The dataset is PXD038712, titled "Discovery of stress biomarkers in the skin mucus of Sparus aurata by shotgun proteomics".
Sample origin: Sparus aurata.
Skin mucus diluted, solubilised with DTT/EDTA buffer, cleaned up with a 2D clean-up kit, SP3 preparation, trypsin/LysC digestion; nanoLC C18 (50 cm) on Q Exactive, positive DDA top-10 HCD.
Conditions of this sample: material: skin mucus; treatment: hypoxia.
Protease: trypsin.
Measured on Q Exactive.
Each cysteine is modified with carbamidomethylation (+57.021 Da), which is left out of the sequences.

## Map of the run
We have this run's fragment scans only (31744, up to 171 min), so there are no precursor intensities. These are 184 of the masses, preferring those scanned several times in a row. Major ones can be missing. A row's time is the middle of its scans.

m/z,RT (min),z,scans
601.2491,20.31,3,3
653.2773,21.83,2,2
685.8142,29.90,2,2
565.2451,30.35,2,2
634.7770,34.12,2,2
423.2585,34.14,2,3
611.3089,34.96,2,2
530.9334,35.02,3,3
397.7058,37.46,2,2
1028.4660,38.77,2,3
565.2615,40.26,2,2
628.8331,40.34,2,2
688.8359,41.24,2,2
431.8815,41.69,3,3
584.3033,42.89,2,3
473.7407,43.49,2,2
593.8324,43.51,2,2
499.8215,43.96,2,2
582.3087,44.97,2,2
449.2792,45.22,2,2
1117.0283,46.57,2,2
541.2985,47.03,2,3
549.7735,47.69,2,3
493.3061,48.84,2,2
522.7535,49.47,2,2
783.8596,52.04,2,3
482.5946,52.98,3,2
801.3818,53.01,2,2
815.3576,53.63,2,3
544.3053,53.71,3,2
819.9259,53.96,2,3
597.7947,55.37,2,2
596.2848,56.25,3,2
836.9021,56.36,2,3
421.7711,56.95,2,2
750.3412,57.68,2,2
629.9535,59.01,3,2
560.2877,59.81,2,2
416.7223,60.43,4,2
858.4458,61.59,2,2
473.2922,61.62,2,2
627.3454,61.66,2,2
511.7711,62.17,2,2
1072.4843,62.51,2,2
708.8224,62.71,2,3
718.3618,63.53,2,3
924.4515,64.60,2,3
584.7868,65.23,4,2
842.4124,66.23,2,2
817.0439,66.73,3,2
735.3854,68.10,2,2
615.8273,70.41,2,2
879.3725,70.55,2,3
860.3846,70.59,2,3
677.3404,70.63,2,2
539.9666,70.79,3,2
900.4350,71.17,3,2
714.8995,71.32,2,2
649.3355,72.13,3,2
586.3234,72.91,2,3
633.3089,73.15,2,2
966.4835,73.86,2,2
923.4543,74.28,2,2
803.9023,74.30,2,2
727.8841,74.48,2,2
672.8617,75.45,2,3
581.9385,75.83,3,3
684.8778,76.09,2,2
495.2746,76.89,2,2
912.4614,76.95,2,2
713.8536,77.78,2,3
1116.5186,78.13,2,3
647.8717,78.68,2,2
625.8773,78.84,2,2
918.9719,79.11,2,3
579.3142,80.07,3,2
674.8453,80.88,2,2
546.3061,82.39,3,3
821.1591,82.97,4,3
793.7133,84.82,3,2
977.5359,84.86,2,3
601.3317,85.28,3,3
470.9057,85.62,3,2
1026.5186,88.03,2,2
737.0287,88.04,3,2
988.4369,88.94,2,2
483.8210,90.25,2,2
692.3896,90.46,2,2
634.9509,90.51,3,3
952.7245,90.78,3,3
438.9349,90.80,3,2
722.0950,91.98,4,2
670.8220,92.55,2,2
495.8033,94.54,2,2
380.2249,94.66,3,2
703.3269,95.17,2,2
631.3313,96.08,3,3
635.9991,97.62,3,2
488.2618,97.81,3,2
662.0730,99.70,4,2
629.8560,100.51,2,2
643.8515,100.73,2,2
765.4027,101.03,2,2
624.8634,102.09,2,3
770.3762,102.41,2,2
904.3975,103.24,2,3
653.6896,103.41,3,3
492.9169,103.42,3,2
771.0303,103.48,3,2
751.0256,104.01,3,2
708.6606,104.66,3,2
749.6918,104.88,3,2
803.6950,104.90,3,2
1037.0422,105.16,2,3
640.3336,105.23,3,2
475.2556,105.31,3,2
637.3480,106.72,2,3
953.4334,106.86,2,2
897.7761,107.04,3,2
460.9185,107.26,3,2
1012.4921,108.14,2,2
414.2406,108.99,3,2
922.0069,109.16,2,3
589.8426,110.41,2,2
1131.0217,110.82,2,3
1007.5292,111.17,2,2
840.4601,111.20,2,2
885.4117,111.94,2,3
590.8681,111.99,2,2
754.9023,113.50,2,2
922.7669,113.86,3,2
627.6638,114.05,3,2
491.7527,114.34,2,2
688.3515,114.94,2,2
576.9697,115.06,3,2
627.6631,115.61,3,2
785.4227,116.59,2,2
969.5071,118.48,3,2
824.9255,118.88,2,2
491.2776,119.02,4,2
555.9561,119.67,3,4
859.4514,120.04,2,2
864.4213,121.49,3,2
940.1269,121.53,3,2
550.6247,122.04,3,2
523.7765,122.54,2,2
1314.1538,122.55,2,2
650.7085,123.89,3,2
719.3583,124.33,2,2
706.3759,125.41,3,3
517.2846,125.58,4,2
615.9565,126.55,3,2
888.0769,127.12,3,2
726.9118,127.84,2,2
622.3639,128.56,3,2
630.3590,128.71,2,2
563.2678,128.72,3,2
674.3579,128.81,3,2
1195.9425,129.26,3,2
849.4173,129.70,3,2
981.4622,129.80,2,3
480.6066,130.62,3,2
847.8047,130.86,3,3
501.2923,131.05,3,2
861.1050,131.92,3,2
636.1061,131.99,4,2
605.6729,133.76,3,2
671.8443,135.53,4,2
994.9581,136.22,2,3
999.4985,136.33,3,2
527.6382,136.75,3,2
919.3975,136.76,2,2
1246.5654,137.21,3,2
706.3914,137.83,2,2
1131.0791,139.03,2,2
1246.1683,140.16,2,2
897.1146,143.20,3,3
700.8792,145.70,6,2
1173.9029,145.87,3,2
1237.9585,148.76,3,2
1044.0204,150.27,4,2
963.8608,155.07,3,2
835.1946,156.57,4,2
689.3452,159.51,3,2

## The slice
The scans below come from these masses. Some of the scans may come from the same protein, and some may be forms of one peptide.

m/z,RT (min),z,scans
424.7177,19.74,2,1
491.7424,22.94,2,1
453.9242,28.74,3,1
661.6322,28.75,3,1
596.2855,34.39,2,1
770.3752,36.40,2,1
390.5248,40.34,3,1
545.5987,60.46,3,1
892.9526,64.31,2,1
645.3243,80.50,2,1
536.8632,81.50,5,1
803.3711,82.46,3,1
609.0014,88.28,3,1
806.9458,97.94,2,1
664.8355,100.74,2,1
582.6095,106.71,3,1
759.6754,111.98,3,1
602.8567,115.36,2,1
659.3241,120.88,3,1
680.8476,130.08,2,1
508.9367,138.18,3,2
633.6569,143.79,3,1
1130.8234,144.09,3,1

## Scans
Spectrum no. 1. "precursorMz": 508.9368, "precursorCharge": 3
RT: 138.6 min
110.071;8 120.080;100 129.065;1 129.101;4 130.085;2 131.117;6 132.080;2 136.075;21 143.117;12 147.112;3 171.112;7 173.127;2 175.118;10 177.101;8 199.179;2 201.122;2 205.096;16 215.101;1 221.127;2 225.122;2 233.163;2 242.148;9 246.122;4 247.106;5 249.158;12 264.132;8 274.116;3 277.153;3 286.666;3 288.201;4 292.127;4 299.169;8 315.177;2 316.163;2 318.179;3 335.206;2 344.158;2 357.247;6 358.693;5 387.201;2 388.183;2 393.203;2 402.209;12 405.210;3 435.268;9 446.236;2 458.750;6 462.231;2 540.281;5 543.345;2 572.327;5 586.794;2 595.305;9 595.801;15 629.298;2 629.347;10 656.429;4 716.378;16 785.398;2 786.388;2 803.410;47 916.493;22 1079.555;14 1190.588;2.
Fragment matches: 175.118 [y1 +R], 288.201 [y2 +L], 435.268 [y3 +F], 572.327 [y4 +H], 286.666 [y4++], 629.347 [y5 +G], 315.177 [y5++], 716.378 [y6 +S], 358.693 [y6++], 803.410 [y7 +S], 402.209 [y7++], 916.493 [y8 +L], 458.750 [y8++], 1079.555 [y9 +Y], 540.281 [y9++], 205.096 [b2 +FG], 318.179 [b3 +L], 446.236 [b4 +Q], 785.398 [y7-H2O], 786.388 [y7-NH3], 393.203 [y7-H2O++], 1190.588 [y10-NH3], 595.305 [y10-H2O++], 595.801 [y10-NH3++], 177.101 [a2], 143.117 [int. GL-CO], 171.112 [int. GL], 173.127 [int. LS-CO], 201.122 [int. LS], 242.148 [int. LQ], 249.158 [int. YL-CO], 264.132 [int. QY-CO], 277.153 [int. YL], 292.127 [int. QY], 299.169 [int. GLQ], 405.210 [int. LQY], 462.231 [int. GLQY], 110.071 [immonium H], 120.080 [immonium F], 136.075 [immonium Y]
Proposed peptide: FGLQYLSSGHFLR [99%]
From: GTP:AMP phosphotransferase AK3, mitochondrial (AK4, A0A671VDT3)

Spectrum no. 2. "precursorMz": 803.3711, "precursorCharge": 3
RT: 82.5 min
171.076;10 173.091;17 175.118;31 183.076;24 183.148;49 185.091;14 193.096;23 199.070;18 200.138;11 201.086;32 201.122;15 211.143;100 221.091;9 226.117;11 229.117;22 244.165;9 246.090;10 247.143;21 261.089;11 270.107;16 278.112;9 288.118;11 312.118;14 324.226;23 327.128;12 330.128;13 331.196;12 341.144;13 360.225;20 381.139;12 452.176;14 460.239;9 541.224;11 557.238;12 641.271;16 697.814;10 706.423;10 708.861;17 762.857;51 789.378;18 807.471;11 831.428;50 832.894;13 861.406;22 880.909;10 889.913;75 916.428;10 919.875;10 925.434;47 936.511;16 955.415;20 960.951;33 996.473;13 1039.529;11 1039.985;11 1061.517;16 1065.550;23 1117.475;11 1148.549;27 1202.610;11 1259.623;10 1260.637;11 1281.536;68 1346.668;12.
Fragment matches: 175.118 [y1 +R], 706.423 [y6], 807.471 [y7 +T], 936.511 [y8 +E], 1065.550 [y9 +E], 1202.610 [y10 +H], 1259.623 [y11 +G], 1346.668 [y12 +S], 789.378 [y15++ +GSS], 832.894 [y16++ +S], 861.406 [y17++ +G], 889.913 [y18++ +G], 925.434 [y19++ +A], 960.951 [y20++ +A], 996.473 [y21++ +A], 1039.985 [y22++ +S], 201.086 [b2 +EA], 330.128 [b3 +E], 880.909 [y18-H2O++], 916.428 [y19-H2O++], 183.076 [b2-H2O], 312.118 [b3-H2O], 541.224 [b6-H2O], 173.091 [a2], 270.107 [int. AES-H2O], 288.118 [int. AES]
Proposed peptide: EAESAAAGGSGSSSGHEETFASLLR [99%]
From: Mitochondrial ribosomal protein S28 (mrps28, A0A671TJI5)

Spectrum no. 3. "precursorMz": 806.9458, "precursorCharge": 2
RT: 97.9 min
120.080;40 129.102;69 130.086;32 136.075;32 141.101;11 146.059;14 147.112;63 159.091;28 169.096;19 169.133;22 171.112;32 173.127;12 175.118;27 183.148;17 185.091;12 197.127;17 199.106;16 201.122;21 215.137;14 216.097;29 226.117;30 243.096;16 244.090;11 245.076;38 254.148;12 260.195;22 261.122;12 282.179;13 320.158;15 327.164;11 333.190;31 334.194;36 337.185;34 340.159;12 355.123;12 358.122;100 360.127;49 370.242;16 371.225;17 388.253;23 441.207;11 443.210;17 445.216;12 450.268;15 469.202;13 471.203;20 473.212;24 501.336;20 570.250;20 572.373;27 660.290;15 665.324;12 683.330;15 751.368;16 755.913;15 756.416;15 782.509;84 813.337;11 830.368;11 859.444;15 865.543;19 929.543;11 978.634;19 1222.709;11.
Fragment matches: 147.112 [y1 +K], 260.195 [y2 +L], 388.253 [y3 +Q], 501.336 [y4 +I], 572.373 [y5 +A], 782.509 [y7 +PI], 929.543 [y8 +M[+15.9949]], 755.913 [y13++], 199.106 [b2 +TP], 327.164 [b3 +Q], 441.207 [b4 +N], 570.250 [b5 +E], 683.330 [b6 +L], 830.368 [b7 +M[+15.9949]], 129.102 [y1-H2O], 130.086 [y1-NH3], 370.242 [y3-H2O], 371.225 [y3-NH3], 865.543 [y8-CH4SO], 978.634 [y9-CH4SO], 665.324 [b6-H2O], 813.337 [b7-NH3], 171.112 [a2], 282.179 [int. PIA], 340.159 [int. PQN], 469.202 [int. PQNE], 756.416 [y13++ iso1]
Proposed peptide: TPQNELM[+15.9949]PIAIQLK via the M+1 peak [99%]
From: Lipoxygenase domain-containing protein (LOC115591220, A0A671X1L3)

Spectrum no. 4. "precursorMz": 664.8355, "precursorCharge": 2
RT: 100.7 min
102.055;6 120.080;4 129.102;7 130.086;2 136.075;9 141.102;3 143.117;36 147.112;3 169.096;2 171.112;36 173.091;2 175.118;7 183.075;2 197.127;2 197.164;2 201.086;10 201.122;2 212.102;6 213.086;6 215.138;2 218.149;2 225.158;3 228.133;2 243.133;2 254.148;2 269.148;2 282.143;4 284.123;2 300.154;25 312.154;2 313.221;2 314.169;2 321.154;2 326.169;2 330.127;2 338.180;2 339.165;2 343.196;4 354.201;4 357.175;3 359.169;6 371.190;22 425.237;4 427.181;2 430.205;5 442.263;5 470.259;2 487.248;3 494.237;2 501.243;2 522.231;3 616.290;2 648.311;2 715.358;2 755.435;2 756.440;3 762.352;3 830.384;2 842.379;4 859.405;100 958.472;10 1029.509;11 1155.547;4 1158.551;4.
Fragment matches: 175.118 [y1 +R], 338.180 [y2 +Y], 501.243 [y3 +Y], 648.311 [y4 +F], 762.352 [y5 +N], 859.405 [y6 +P], 430.205 [y6++], 958.472 [y7 +V], 1029.509 [y8 +A], 1158.551 [y9 +E], 171.112 [b2 +GL], 300.154 [b3 +E], 371.190 [b4 +A], 470.259 [b5 +V], 321.154 [y2-NH3], 842.379 [y6-NH3], 282.143 [b3-H2O], 143.117 [a2], 343.196 [a4], 442.263 [a5], 173.091 [int. EA-CO], 183.075 [int. EA-H2O], 197.127 [int. VP], 201.086 [int. EA], 212.102 [int. PN], 215.138 [int. LE-CO], 243.133 [int. LE], 314.169 [int. LEA], 359.169 [int. PNF], 522.231 [int. PNFY], 102.055 [immonium E], 120.080 [immonium F], 136.075 [immonium Y]
Proposed peptide: GLEAVPNFYYR [99%]
From: Lipoxygenase domain-containing protein (LOC115591220, A0A671X1L3)
Looks chimeric with: APDVDIKVPDIDVEGPDAK (3+, m/z 665.01): 147.112 [y1], 169.096 [b2], 218.149 [y2], 284.123 [b3], 487.248 [y5], 616.290 [y6], 715.358 [y7], 830.384 [y8], 1155.547 [y11]

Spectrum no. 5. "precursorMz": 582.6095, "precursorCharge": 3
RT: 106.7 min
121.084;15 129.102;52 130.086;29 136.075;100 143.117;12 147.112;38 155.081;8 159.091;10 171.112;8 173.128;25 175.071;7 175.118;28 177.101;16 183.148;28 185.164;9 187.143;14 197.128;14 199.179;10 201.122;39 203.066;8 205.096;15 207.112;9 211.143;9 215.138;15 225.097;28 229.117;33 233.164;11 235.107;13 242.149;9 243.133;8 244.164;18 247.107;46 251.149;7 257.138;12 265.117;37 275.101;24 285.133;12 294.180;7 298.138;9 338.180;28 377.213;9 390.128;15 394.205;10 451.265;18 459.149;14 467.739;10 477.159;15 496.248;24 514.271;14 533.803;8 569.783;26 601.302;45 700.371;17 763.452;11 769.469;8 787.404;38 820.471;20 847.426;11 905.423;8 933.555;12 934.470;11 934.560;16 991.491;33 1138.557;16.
Fragment matches: 175.118 [y1 +R], 377.213 [y3 +TT], 514.271 [y4 +H], 601.302 [y5 +S], 700.371 [y6 +V], 787.404 [y7 +S], 394.205 [y7++], 934.470 [y8 +F], 467.739 [y8++], 991.491 [y9 +G], 496.248 [y9++], 1138.557 [y10 +F], 569.783 [y10++], 275.101 [b2-H2O], 390.128 [b3-H2O], 477.159 [b4-H2O], 265.117 [a2], 136.075 [immonium Y]
Proposed peptide: EYDSIFGFSVSHTTR [99%]
From: Guanylate kinase (GUK1, A0A671TWK8)

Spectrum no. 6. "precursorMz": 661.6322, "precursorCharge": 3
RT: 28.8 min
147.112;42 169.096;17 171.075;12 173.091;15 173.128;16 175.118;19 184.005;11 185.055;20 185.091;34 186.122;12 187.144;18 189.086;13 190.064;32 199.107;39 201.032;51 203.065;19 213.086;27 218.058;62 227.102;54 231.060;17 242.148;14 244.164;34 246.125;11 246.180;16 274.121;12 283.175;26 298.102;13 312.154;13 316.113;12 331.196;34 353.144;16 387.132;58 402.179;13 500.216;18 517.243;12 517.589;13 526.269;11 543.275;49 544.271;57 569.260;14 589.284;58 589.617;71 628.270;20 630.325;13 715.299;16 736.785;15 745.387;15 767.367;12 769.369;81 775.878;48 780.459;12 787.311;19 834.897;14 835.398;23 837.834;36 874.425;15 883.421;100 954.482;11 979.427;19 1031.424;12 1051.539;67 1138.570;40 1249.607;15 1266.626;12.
Fragment matches: 147.112 [y1 +K], 244.164 [y2 +P], 331.196 [y3 +S], 543.275 [y5 +PD], 769.369 [y7 +PE], 954.482 [y9 +GK], 1051.539 [y10 +P], 526.269 [y10++], 1138.570 [y11 +S], 1266.626 [y12 +Q], 834.897 [y15++ +ECL], 883.421 [y16++ +P], 589.284 [y16+++], 218.058 [b2 +GC], 1249.607 [y12-NH3], 190.064 [a2], 283.175 [int. PGK], 387.132 [int. CPE], 402.179 [int. CLQ], 500.216 [int. PECL], 628.270 [int. PECLQ], 715.299 [int. PECLQS], 589.617 [y16+++ iso1], 835.398 [y15++ iso1]
Proposed peptide: GCPECLQSPGKPEPDSPK [90%]
From: Tripartite motif containing 16 (trim16, A0A671XPR1)

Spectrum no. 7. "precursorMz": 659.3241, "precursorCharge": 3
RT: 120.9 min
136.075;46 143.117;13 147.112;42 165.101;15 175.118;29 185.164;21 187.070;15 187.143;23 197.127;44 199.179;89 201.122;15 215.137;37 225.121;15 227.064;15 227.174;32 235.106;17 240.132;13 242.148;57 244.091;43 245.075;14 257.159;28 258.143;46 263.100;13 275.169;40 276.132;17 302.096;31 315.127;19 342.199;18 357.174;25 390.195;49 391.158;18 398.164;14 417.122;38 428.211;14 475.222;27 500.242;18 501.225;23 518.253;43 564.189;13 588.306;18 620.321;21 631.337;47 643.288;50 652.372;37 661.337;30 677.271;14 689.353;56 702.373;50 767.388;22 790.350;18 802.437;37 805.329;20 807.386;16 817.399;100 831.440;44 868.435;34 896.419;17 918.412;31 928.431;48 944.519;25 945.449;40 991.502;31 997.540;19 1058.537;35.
Fragment matches: 147.112 [y1 +K], 275.169 [y2 +Q], 390.195 [y3 +D], 518.253 [y4 +Q], 631.337 [y5 +L], 702.373 [y6 +A], 817.399 [y7 +D], 945.449 [y8 +Q], 1058.537 [y9 +L], 227.174 [b2 +LL], 342.199 [b3 +D], 643.288 [b6 +GED], 790.350 [b7 +F], 918.412 [b8 +Q], 257.159 [y2-H2O], 258.143 [y2-NH3], 500.242 [y4-H2O], 501.225 [y4-NH3], 928.431 [y8-NH3], 199.179 [a2], 187.070 [int. GE], 227.064 [int. ED-H2O], 235.106 [int. DF-CO], 242.148 [int. QL], 244.091 [int. QD], 245.075 [int. ED], 263.100 [int. DF], 276.132 [int. FQ], 302.096 [int. DGE], 315.127 [int. QDA], 357.174 [int. LQD], 391.158 [int. DFQ], 417.122 [int. DGED], 428.211 [int. LQDA]
Proposed peptide: LLDGEDFQLQDALQDQK [99%]
From: Keratin 18a, tandem duplicate 1 (LOC115585319, A0A671U6B7) (or a close relative)

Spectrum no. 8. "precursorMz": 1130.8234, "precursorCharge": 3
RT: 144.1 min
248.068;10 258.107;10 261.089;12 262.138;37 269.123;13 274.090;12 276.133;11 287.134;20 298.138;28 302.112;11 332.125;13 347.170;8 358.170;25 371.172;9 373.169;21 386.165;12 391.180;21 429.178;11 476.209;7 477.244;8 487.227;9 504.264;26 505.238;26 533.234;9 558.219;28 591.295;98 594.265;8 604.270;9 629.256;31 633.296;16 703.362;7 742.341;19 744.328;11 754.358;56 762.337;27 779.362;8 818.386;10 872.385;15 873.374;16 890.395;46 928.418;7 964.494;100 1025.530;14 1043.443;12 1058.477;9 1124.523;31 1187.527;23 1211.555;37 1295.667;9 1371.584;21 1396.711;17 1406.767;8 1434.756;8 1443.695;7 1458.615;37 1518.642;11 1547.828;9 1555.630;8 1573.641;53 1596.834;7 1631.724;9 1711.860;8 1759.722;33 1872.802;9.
Fragment matches: 262.138 [y2 +DK], 391.180 [y3 +E], 504.264 [y4 +L], 591.295 [y5 +S], 964.494 [y8 +P[+15.9949]LF], 1124.523 [y9 +C], 1211.555 [y10 +S], 1371.584 [y11 +C], 1458.615 [y12 +S], 1573.641 [y13 +D], 1759.722 [y14 +W], 1872.802 [y15 +L], 287.134 [b3 +ASQ], 358.170 [b4 +A], 505.238 [b5 +F], 633.296 [b6 +Q], 762.337 [b7 +E], 890.395 [b8 +Q], 1058.477 [b10 +PA], 1187.527 [b11 +E], 1518.642 [b14 +MEA], 1631.724 [b15 +L], 373.169 [y3-H2O], 1555.630 [y13-H2O], 269.123 [b3-H2O], 487.227 [b5-H2O], 744.328 [b7-H2O], 872.385 [b8-H2O], 873.374 [b8-NH3], 477.244 [a5], 248.068 [int. SC], 258.107 [int. QE], 261.089 [int. EM], 276.133 [int. FQ], 298.138 [int. PAE], 302.112 [int. WD], 332.125 [int. AEM], 347.170 [int. QAF], 386.165 [int. QEQ], 429.178 [int. PAEM], 476.209 [int. AFQE], 533.234 [int. FQEQ], 558.219 [int. PAEME], 629.256 [int. PAEMEA], 703.362 [int. P[+15.9949]LFSLE]
Proposed peptide: ASQAFQEQPAEMEALWDSCSCP[+15.9949]LFSLEDK [99%]
From: Dipeptidyl peptidase 3 (DPP3, A0A671VIP8)

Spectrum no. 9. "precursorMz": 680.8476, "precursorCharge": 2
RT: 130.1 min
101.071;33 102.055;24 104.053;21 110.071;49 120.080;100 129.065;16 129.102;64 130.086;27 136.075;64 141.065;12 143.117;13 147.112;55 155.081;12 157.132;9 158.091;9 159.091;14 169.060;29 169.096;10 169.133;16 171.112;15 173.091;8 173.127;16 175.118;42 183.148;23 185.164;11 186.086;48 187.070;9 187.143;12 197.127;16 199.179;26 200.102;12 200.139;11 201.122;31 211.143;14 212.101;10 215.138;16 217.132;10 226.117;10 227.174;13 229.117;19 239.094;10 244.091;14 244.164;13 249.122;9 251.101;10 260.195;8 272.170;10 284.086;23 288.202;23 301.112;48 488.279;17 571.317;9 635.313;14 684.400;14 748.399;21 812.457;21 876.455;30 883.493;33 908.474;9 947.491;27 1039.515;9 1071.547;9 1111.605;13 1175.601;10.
Fragment matches: 175.118 [y1 +R], 288.202 [y2 +I], 488.279 [y4 +AE], 635.313 [y5 +M[+15.9949]], 748.399 [y6 +L], 876.455 [y7 +Q], 947.491 [y8 +A], 1175.601 [y10 +DL], 186.086 [b2 +GQ], 301.112 [b3 +D], 571.317 [y5-CH4SO], 684.400 [y6-CH4SO], 812.457 [y7-CH4SO], 883.493 [y8-CH4SO], 1111.605 [y10-CH4SO], 169.060 [b2-NH3], 284.086 [b3-NH3], 158.091 [a2], 101.071 [immonium Q], 102.055 [immonium E], 104.053 [immonium M]
Proposed peptide: GQDLAQLM[+15.9949]AEIR [99%]
From: Keratin 18a, tandem duplicate 1 (LOC115585319, A0A671U6B7) (or a close relative)

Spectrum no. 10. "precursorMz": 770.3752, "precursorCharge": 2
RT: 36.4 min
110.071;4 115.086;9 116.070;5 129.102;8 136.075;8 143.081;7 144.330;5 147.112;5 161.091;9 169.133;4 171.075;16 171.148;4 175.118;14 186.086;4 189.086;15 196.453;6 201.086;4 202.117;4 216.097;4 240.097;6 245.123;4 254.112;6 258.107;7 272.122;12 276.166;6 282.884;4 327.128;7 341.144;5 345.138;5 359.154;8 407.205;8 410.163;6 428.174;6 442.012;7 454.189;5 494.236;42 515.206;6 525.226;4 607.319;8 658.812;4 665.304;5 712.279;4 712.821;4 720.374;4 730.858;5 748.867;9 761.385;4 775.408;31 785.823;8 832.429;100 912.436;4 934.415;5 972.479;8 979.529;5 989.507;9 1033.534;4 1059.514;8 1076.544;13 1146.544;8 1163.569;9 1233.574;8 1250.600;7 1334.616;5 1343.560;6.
Fragment matches: 175.118 [y1 +R], 276.166 [y2 +T], 407.205 [y3 +M], 494.236 [y4 +S], 607.319 [y5 +I], 775.408 [y7 +PA], 832.429 [y8 +G], 989.507 [y9 +R[+0.9840]], 1076.544 [y10 +S], 1163.569 [y11 +S], 1250.600 [y12 +S], 189.086 [b2 +TS], 972.479 [y9-NH3], 1059.514 [y10-NH3], 1146.544 [y11-NH3], 1233.574 [y12-NH3], 1334.616 [y13-NH3], 171.075 [b2-H2O], 272.122 [b3-H2O], 359.154 [b4-H2O], 161.091 [a2], 245.123 [int. SR[+0.9840]]
Proposed peptide: TSTSSSR[+0.9840]GPAISMTR [90%]
From: Keratin 18a, tandem duplicate 1 (LOC115585319, A0A671U6B7) (or a close relative)

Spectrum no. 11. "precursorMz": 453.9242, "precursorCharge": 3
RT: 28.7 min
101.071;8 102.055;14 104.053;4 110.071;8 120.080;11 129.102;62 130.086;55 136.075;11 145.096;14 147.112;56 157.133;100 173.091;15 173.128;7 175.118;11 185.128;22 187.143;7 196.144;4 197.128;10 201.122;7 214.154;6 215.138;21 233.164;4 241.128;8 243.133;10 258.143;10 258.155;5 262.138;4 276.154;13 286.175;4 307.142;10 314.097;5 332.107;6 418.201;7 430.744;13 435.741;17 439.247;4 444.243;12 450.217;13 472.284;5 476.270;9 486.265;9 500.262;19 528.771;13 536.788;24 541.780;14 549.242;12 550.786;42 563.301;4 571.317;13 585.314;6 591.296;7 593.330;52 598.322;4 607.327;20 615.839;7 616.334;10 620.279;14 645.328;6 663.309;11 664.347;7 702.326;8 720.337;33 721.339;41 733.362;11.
Fragment matches: 147.112 [y1 +K], 430.744 [y7++], 258.155 [b2 +TR], 435.741 [b7++], 500.262 [b8++ +E], 550.786 [b9++ +T], 607.327 [b10++ +L], 129.102 [y1-H2O], 130.086 [y1-NH3], 241.128 [b2-NH3], 541.780 [b9-H2O++], 598.322 [b10-H2O++], 102.055 [immonium E]
Proposed peptide: TRIEVRDETLK [99%]
From: Lipoxygenase domain-containing protein (LOC115591220, A0A671X1L3)

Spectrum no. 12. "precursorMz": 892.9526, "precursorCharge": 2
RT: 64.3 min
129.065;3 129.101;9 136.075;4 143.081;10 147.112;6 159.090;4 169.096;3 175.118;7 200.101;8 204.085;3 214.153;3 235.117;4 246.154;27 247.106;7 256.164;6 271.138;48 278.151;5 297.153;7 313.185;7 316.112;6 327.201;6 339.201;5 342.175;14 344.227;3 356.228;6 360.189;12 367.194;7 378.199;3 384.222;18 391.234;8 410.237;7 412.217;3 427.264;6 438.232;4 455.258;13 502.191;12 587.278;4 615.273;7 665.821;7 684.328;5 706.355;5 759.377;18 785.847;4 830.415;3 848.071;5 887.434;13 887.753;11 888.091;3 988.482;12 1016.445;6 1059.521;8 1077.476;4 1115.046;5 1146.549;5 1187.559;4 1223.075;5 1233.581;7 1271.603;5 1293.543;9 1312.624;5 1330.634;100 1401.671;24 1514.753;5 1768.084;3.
Fragment matches: 175.118 [y1 +R], 246.154 [y2 +A], 759.377 [y7], 830.415 [y8 +A], 887.434 [y9 +G], 988.482 [y10 +T], 1059.521 [y11 +A], 1146.549 [y12 +S], 1233.581 [y13 +S], 1330.634 [y14 +P], 665.821 [y14++], 1401.671 [y15 +A], 1514.753 [y16 +I], 143.081 [b2 +AA], 271.138 [b3 +Q], 384.222 [b4 +I], 455.258 [b5 +A], 1312.624 [y14-H2O], 367.194 [b4-NH3], 438.232 [b5-NH3], 356.228 [a4], 427.264 [a5], 129.065 [int. GA], 169.096 [int. AP], 200.101 [int. AQ], 297.153 [int. GAPA], 313.185 [int. AQI], 339.201 [int. APAV], 410.237 [int. QIAP]
Proposed peptide: AAQIAPSSATGAPAVMDAR [99%]
From: Kinase (itpka, A0A671YP25)

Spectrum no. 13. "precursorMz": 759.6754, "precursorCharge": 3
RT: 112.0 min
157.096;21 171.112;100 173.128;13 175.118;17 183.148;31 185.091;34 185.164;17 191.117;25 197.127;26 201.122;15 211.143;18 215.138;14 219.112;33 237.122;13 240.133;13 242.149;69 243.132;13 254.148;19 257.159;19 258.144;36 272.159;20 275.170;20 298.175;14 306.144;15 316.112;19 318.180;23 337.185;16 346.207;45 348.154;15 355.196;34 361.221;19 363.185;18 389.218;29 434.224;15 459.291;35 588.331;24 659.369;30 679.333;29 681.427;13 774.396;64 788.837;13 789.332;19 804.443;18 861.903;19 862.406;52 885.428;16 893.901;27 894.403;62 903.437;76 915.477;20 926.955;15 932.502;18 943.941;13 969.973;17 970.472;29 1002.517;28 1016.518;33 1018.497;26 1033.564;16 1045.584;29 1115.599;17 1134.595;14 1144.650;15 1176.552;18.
Fragment matches: 275.170 [y2 +QK], 346.207 [y3 +A], 459.291 [y4 +L], 588.331 [y5 +E], 659.369 [y6 +A], 774.396 [y7 +D], 903.437 [y8 +E], 1016.518 [y9 +L], 1176.552 [y10 +C], 171.112 [b2 +GI], 272.159 [b3 +T], 257.159 [y2-H2O], 258.144 [y2-NH3], 885.428 [y8-H2O], 788.837 [y14-H2O++], 789.332 [y14-NH3++], 254.148 [b3-H2O], 355.196 [b4-H2O], 316.112 [int. EDA]
Proposed peptide: GITTYFSGNCCLEDAELAQK [99%]
From: Dipeptidyl peptidase 3 (DPP3, A0A671VIP8)
Looks chimeric with: AVAFVPISGWHGDNM[+15.9949]LEASEK (3+, m/z 758.70): 242.149 [b3], 363.185 [y3], 389.218 [b4], 434.224 [y4]

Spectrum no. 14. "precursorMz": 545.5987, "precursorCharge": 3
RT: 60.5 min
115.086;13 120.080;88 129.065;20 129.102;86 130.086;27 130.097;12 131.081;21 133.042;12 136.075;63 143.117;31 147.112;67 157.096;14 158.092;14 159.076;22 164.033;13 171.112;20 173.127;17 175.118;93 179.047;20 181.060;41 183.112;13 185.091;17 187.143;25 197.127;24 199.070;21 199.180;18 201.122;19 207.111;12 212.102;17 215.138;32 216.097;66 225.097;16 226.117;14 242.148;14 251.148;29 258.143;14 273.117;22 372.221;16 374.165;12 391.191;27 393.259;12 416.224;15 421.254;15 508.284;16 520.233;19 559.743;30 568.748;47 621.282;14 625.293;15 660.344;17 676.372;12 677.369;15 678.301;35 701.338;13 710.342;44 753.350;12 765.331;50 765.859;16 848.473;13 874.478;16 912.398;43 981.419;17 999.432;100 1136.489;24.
Fragment matches: 175.118 [y1 +R], 391.191 [y3 +TD], 520.233 [y4 +E], 621.282 [y5 +T], 678.301 [y6 +G], 765.331 [y7 +S], 912.398 [y8 +F], 999.432 [y9 +S], 1136.489 [y10 +H], 568.748 [y10++], 625.293 [y11++ +L], 710.342 [y13++ +GI], 216.097 [b2 +SQ], 273.117 [b3 +G], 158.092 [y1-NH3], 374.165 [y3-NH3], 981.419 [y9-H2O], 559.743 [y10-H2O++], 701.338 [y13-H2O++], 765.859 [y14-NH3++], 199.070 [b2-NH3], 131.081 [int. GT-CO], 143.117 [int. GI-CO], 159.076 [int. GT], 171.112 [int. GI], 225.097 [int. HS], 251.148 [int. LH], 421.254 [int. GILH], 120.080 [immonium F]
Proposed peptide: SQGILHSFSGTETDR [99%]
From: GTP:AMP phosphotransferase AK3, mitochondrial (AK4, A0A671VDT3)

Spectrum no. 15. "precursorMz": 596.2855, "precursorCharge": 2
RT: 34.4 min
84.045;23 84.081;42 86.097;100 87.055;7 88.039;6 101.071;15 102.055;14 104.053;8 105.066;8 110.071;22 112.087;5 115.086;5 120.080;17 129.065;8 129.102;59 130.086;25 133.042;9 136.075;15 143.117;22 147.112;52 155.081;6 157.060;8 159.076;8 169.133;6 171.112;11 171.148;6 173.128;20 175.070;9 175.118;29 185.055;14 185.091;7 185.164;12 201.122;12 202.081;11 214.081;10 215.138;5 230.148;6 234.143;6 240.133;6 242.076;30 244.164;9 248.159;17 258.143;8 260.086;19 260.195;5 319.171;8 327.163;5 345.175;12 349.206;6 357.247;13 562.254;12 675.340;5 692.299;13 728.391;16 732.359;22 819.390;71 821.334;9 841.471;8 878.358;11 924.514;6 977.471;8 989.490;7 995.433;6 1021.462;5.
Fragment matches: 175.118 [y1 +R], 319.171 [y3 +GS], 562.254 [y5 +NE], 675.340 [y6 +I], 732.359 [y7 +G], 819.390 [y8 +S], 989.490 [y10 +GI], 260.086 [b3 +DSG], 185.055 [b2-H2O], 242.076 [b3-H2O], 88.039 [a1], 175.070 [a2], 240.133 [int. SGI-H2O], 258.143 [int. SGI], 345.175 [int. SGIS], 84.045 [immonium E-H2O], 86.097 [immonium L/I], 87.055 [immonium N], 102.055 [immonium E], 112.087 [immonium R-NH3]
Proposed peptide: DSGISGINEGSR [99%]
From: Kinase (itpka, A0A671YP25)

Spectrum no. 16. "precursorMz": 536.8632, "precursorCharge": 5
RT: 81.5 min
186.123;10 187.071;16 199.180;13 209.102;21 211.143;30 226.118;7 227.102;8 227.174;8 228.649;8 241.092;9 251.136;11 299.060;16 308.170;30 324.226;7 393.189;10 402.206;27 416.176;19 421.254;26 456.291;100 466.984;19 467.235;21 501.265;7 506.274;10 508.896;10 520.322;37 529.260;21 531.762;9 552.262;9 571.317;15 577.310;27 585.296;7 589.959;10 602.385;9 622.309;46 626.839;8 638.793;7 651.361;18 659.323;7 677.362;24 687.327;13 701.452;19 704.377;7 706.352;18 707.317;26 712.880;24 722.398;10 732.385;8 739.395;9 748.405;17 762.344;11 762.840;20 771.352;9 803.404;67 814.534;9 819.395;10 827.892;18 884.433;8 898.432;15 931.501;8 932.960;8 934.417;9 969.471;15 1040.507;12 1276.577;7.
Fragment matches: 393.189 [y3 +MSR], 506.274 [y4 +L], 577.310 [y5 +A], 706.352 [y6 +E], 803.404 [y7 +P], 402.206 [y7++], 931.501 [y8 +K], 1276.577 [y11 +DDD], 638.793 [y11++], 707.317 [y12++ +H], 771.352 [y13++ +Q], 827.892 [y14++ +I], 552.262 [y14+++], 884.433 [y15++ +L], 589.959 [y15+++], 932.960 [y16++ +P], 622.309 [y16+++], 186.123 [b2 +GK], 416.176 [b4 +DD], 529.260 [b5 +I], 687.327 [b7 +TG], 762.344 [y13-H2O++], 762.840 [y13-NH3++], 501.265 [a5], 324.226 [int. PLI]
Proposed peptide: GKDDITGEPLIQHDDDKPEALMSR [99%]
From: GTP:AMP phosphotransferase AK3, mitochondrial (AK4, A0A671VDT3)

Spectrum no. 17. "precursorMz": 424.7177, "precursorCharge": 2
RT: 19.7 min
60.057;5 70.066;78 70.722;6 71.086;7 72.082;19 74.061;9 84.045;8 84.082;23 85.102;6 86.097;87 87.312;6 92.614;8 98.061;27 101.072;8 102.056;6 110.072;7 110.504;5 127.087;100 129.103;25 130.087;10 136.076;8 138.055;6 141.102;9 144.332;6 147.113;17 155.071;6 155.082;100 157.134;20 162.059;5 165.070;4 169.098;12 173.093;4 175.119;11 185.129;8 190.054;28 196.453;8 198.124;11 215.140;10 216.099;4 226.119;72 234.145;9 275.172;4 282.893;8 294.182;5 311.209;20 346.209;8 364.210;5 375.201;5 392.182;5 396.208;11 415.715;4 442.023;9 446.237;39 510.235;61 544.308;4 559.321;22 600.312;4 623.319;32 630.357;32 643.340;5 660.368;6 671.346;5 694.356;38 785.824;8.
Fragment matches: 175.119 [y1 +R], 510.235 [y4 +SM[+15.9949]T], 623.319 [y5 +I], 694.356 [y6 +A], 396.208 [y7++ +P], 155.082 [b2 +GP], 226.119 [b3 +A], 446.237 [y4-CH4SO], 559.321 [y5-CH4SO], 630.357 [y6-CH4SO], 364.210 [y7-CH4SO++], 127.087 [a2], 198.124 [a3], 415.715 [prec-H2O++], 141.102 [int. PA-CO], 157.134 [int. AI-CO], 169.098 [int. PA], 185.129 [int. AI], 70.066 [immonium P], 74.061 [immonium T], 86.097 [immonium L/I]
Proposed peptide: GPAISM[+15.9949]TR [99%]
From: Keratin 18a, tandem duplicate 1 (LOC115585319, A0A671U6B7) (or a close relative)

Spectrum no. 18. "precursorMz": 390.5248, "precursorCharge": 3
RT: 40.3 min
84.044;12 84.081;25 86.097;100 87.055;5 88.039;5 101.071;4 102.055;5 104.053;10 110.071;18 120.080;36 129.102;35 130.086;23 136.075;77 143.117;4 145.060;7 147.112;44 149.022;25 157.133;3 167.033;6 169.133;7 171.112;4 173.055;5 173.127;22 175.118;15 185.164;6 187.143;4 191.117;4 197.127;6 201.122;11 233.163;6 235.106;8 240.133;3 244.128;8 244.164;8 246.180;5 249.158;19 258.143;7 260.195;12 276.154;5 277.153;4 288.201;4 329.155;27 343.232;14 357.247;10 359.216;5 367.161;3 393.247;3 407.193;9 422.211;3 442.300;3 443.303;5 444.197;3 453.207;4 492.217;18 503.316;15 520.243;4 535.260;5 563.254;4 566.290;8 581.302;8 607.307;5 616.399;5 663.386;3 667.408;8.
Fragment matches: 147.112 [y1 +K], 276.154 [y2 +E], 407.193 [y3 +M], 607.307 [y5 +SL], 329.155 [b3 +RGD], 492.217 [b4 +Y], 563.254 [b5 +A], 129.102 [y1-H2O], 130.086 [y1-NH3], 258.143 [y2-H2O], 535.260 [a5], 145.060 [int. GD-CO], 173.055 [int. GD], 173.127 [int. SL-CO], 201.122 [int. SL], 235.106 [int. YA], 84.044 [immonium E-H2O], 84.081 [immonium K-NH3], 86.097 [immonium L/I], 88.039 [immonium D], 102.055 [immonium E], 104.053 [immonium M], 136.075 [immonium Y]
Proposed peptide: RGDYASLMEK [99%]
From: Dipeptidyl peptidase 3 (DPP3, A0A671VIP8)

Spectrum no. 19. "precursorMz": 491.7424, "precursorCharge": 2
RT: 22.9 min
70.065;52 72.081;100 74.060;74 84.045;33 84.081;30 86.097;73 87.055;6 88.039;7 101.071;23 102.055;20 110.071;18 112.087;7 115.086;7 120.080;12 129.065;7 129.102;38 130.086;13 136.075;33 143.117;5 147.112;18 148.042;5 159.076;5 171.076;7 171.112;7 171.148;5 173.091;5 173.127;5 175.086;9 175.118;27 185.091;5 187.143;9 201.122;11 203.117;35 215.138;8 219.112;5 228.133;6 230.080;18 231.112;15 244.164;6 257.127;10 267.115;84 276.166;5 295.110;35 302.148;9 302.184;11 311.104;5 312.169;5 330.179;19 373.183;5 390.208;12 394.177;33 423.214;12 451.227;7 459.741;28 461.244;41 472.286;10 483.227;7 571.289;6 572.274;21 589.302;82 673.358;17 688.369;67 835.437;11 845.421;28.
Fragment matches: 175.118 [y1 +R], 276.166 [y2 +T], 390.208 [y3 +N], 461.244 [y4 +A], 589.302 [y5 +Q], 688.369 [y6 +V], 835.437 [y7 +F], 295.110 [b2 +M[+15.9949]F], 394.177 [b3 +V], 373.183 [y3-NH3], 571.289 [y5-H2O], 572.274 [y5-NH3], 231.112 [b2-CH4SO], 330.179 [b3-CH4SO], 267.115 [a2], 459.741 [prec-CH4SO++], 483.227 [prec-NH3++], 228.133 [int. VQ], 72.081 [immonium V], 74.060 [immonium T], 84.045 [immonium Q-NH3], 87.055 [immonium N], 101.071 [immonium Q], 112.087 [immonium R-NH3], 120.080 [immonium F]
Proposed peptide: M[+15.9949]FVQANTR [99%]
From: Dipeptidyl peptidase 3 (DPP3, A0A671VIP8)

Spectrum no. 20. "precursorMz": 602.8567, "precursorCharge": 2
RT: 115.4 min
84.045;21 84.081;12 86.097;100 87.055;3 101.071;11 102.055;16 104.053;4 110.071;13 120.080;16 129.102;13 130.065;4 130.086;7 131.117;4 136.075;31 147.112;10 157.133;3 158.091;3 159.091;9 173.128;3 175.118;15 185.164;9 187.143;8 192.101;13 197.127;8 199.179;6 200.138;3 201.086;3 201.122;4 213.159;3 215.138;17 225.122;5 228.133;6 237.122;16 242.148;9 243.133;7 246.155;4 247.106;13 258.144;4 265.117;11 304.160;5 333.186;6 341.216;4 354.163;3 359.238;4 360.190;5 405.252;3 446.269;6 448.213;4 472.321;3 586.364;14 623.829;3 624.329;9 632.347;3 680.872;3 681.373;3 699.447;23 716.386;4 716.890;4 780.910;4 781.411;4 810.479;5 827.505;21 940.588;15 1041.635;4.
Fragment matches: 175.118 [y1 +R], 246.155 [y2 +A], 359.238 [y3 +L], 472.321 [y4 +L], 586.364 [y5 +N], 699.447 [y6 +I], 827.505 [y7 +Q], 940.588 [y8 +L], 1041.635 [y9 +T], 265.117 [b2 +YT], 158.091 [y1-NH3], 810.479 [y7-NH3], 247.106 [b2-H2O], 360.190 [b3-H2O], 237.122 [a2], 187.143 [int. TL-CO], 197.127 [int. TL-H2O], 200.138 [int. IN-CO], 215.138 [int. TL], 228.133 [int. IN], 242.148 [int. LQ], 341.216 [int. INL], 84.045 [immonium Q-NH3], 86.097 [immonium L/I], 87.055 [immonium N], 101.071 [immonium Q], 136.075 [immonium Y]
Proposed peptide: YTLQINLLAR [65%]; alternatively YTLQINILAR [30%]
From: Lipoxygenase domain-containing protein (LOC115591220, A0A671X1L3)

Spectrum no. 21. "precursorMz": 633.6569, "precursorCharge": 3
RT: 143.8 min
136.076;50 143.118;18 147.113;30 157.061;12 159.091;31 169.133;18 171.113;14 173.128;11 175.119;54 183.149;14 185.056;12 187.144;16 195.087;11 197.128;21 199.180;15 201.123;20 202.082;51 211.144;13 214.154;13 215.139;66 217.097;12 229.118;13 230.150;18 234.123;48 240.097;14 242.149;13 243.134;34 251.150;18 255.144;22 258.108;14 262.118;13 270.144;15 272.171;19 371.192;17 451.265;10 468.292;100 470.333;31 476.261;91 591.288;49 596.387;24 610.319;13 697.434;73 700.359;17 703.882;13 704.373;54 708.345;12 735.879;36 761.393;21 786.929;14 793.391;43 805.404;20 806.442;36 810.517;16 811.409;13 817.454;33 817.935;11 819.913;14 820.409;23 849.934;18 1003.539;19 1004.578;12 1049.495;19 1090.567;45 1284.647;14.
Fragment matches: 175.119 [y1 +R], 272.171 [y2 +P], 476.261 [y4 +GF], 591.288 [y5 +D], 704.373 [y6 +L], 817.454 [y7 +L], 1003.539 [y8 +W], 1090.567 [y9 +S], 1284.647 [y11 +GH], 708.345 [y12++ +M], 243.134 [b2 +LE], 371.192 [b3 +Q], 255.144 [y2-NH3], 819.913 [y14-H2O++], 820.409 [y14-NH3++], 215.139 [a2], 159.091 [immonium W]
Proposed peptide: LEQLMGHSWLLDGFPR [99%]
From: GTP:AMP phosphotransferase AK3, mitochondrial (AK4, A0A671VDT3)
Looks chimeric with: IGILHENFTTVRPEDPFEDFITKPPVR (5+, m/z 634.33): 171.113 [b2], 468.292 [y4], 596.387 [y5], 697.434 [y6], 810.517 [y7]

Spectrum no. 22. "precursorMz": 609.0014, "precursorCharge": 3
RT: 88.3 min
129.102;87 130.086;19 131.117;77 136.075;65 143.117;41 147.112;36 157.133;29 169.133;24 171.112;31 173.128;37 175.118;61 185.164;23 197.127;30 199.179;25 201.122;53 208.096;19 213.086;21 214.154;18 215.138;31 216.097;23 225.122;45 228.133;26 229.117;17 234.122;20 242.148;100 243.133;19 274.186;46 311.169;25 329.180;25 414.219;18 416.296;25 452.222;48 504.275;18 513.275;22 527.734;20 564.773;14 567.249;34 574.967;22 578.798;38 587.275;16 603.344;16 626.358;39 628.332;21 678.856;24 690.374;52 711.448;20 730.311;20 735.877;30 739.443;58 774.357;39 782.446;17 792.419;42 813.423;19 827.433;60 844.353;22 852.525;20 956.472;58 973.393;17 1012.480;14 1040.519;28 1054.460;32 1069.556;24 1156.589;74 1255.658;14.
Fragment matches: 175.118 [y1 +R], 274.186 [y2 +V], 504.275 [y4 +TE], 603.344 [y5 +V], 690.374 [y6 +S], 827.433 [y7 +H], 414.219 [y7++], 956.472 [y8 +E], 1069.556 [y9 +I], 1156.589 [y10 +S], 578.798 [y10++], 1255.658 [y11 +V], 628.332 [y11++], 678.856 [y12++ +T], 735.877 [y13++ +N], 792.419 [y14++ +L], 242.148 [b2 +LQ], 225.122 [b2-NH3], 214.154 [a2], 311.169 [int. LNT-H2O], 329.180 [int. LNT]
Proposed peptide: LQLNTVSIEHSVTEVR [99%]
From: Tripartite motif containing 16 (trim16, A0A671XPR1)

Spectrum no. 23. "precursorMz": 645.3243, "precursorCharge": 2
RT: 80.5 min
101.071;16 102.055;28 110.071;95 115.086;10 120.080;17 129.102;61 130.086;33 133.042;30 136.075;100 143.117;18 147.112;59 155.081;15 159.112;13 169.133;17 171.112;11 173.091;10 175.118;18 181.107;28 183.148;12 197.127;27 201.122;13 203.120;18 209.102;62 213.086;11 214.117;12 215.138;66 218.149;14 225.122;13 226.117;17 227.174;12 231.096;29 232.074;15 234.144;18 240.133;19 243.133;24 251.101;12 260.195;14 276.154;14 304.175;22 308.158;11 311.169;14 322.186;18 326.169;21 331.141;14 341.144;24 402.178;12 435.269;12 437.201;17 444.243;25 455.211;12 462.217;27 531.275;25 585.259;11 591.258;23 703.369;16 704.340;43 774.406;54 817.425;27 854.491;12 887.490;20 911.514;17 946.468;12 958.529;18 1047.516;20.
Fragment matches: 147.112 [y1 +K], 276.154 [y2 +E], 462.217 [y4 +GE], 591.258 [y5 +E], 704.340 [y6 +L], 817.425 [y7 +I], 946.468 [y8 +E], 1047.516 [y9 +T], 243.133 [b2 +EL], 129.102 [y1-H2O], 130.086 [y1-NH3], 225.122 [b2-H2O], 326.169 [b3-H2O], 455.211 [b4-H2O], 102.055 [a1], 215.138 [a2]
Proposed peptide: ELTEILEGEEK [99%]
From: Tripartite motif containing 16 (trim16, A0A671XPR1)

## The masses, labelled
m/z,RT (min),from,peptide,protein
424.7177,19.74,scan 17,GPAISM[+15.9949]TR,"Keratin 18a, tandem duplicate 1 (A0A671U6B7) (or a close relative)"
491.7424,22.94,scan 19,M[+15.9949]FVQANTR,DPP3
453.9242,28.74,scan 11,TRIEVRDETLK,Lipoxygenase domain-containing protein (A0A671X1L3)
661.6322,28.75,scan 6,GCPECLQSPGKPEPDSPK,trim16
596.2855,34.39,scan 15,DSGISGINEGSR,itpka
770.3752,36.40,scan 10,TSTSSSR[+0.9840]GPAISMTR,"Keratin 18a, tandem duplicate 1 (A0A671U6B7) (or a close relative)"
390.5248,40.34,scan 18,RGDYASLMEK,DPP3
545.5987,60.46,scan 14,SQGILHSFSGTETDR,AK4
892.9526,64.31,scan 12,AAQIAPSSATGAPAVMDAR,itpka
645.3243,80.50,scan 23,ELTEILEGEEK,trim16
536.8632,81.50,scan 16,GKDDITGEPLIQHDDDKPEALMSR,AK4
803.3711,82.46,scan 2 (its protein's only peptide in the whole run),EAESAAAGGSGSSSGHEETFASLLR,mrps28 (rests on one peptide)
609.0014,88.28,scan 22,LQLNTVSIEHSVTEVR,trim16
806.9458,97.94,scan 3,TPQNELM[+15.9949]PIAIQLK via the M+1 peak,Lipoxygenase domain-containing protein (A0A671X1L3)
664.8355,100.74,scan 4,GLEAVPNFYYR,Lipoxygenase domain-containing protein (A0A671X1L3)
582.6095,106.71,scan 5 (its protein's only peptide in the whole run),EYDSIFGFSVSHTTR,GUK1 (rests on one peptide)
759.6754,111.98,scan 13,GITTYFSGNCCLEDAELAQK,DPP3
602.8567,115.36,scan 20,YTLQINLLAR (I or L uncertain),Lipoxygenase domain-containing protein (A0A671X1L3)
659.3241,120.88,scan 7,LLDGEDFQLQDALQDQK,"Keratin 18a, tandem duplicate 1 (A0A671U6B7) (or a close relative)"
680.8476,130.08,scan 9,GQDLAQLM[+15.9949]AEIR,"Keratin 18a, tandem duplicate 1 (A0A671U6B7) (or a close relative)"
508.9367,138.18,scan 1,FGLQYLSSGHFLR,AK4
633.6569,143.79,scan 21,LEQLMGHSWLLDGFPR,AK4
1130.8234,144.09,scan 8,ASQAFQEQPAEMEALWDSCSCP[+15.9949]LFSLEDK,DPP3

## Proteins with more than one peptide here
- Scans 1, 14, 16 and 21: 4 peptides of GTP:AMP phosphotransferase AK3, mitochondrial (AK4, A0A671VDT3). These scans cover residues 28-40, 76-91, 146-169 and 186-200 of its 226 residues.
- Scans 3, 4, 11 and 20: 4 peptides of Lipoxygenase domain-containing protein (LOC115591220, A0A671X1L3). These scans cover residues 254-267, 341-350, 397-407 and 582-592 of its 609 residues.
- Scans 6, 22 and 23: 3 peptides of Tripartite motif containing 16 (trim16, A0A671XPR1). These scans cover residues 48-65, 258-273 and 293-303 of its 636 residues.
- Scans 7, 9, 10 and 17: 4 peptides of Keratin 18a, tandem duplicate 1 (LOC115585319, A0A671U6B7). These scans cover residues 9-23, 243-254 and 384-400 of its 427 residues.
- Scans 8, 13, 18 and 19: 4 peptides of Dipeptidyl peptidase 3 (DPP3, A0A671VIP8). These scans cover residues 129-157, 167-186, 247-256 and 672-679 of its 728 residues.
- Scans 12 and 15: 2 peptides of Kinase (itpka, A0A671YP25). These scans cover residues 12-23 and 43-61 of its 457 residues.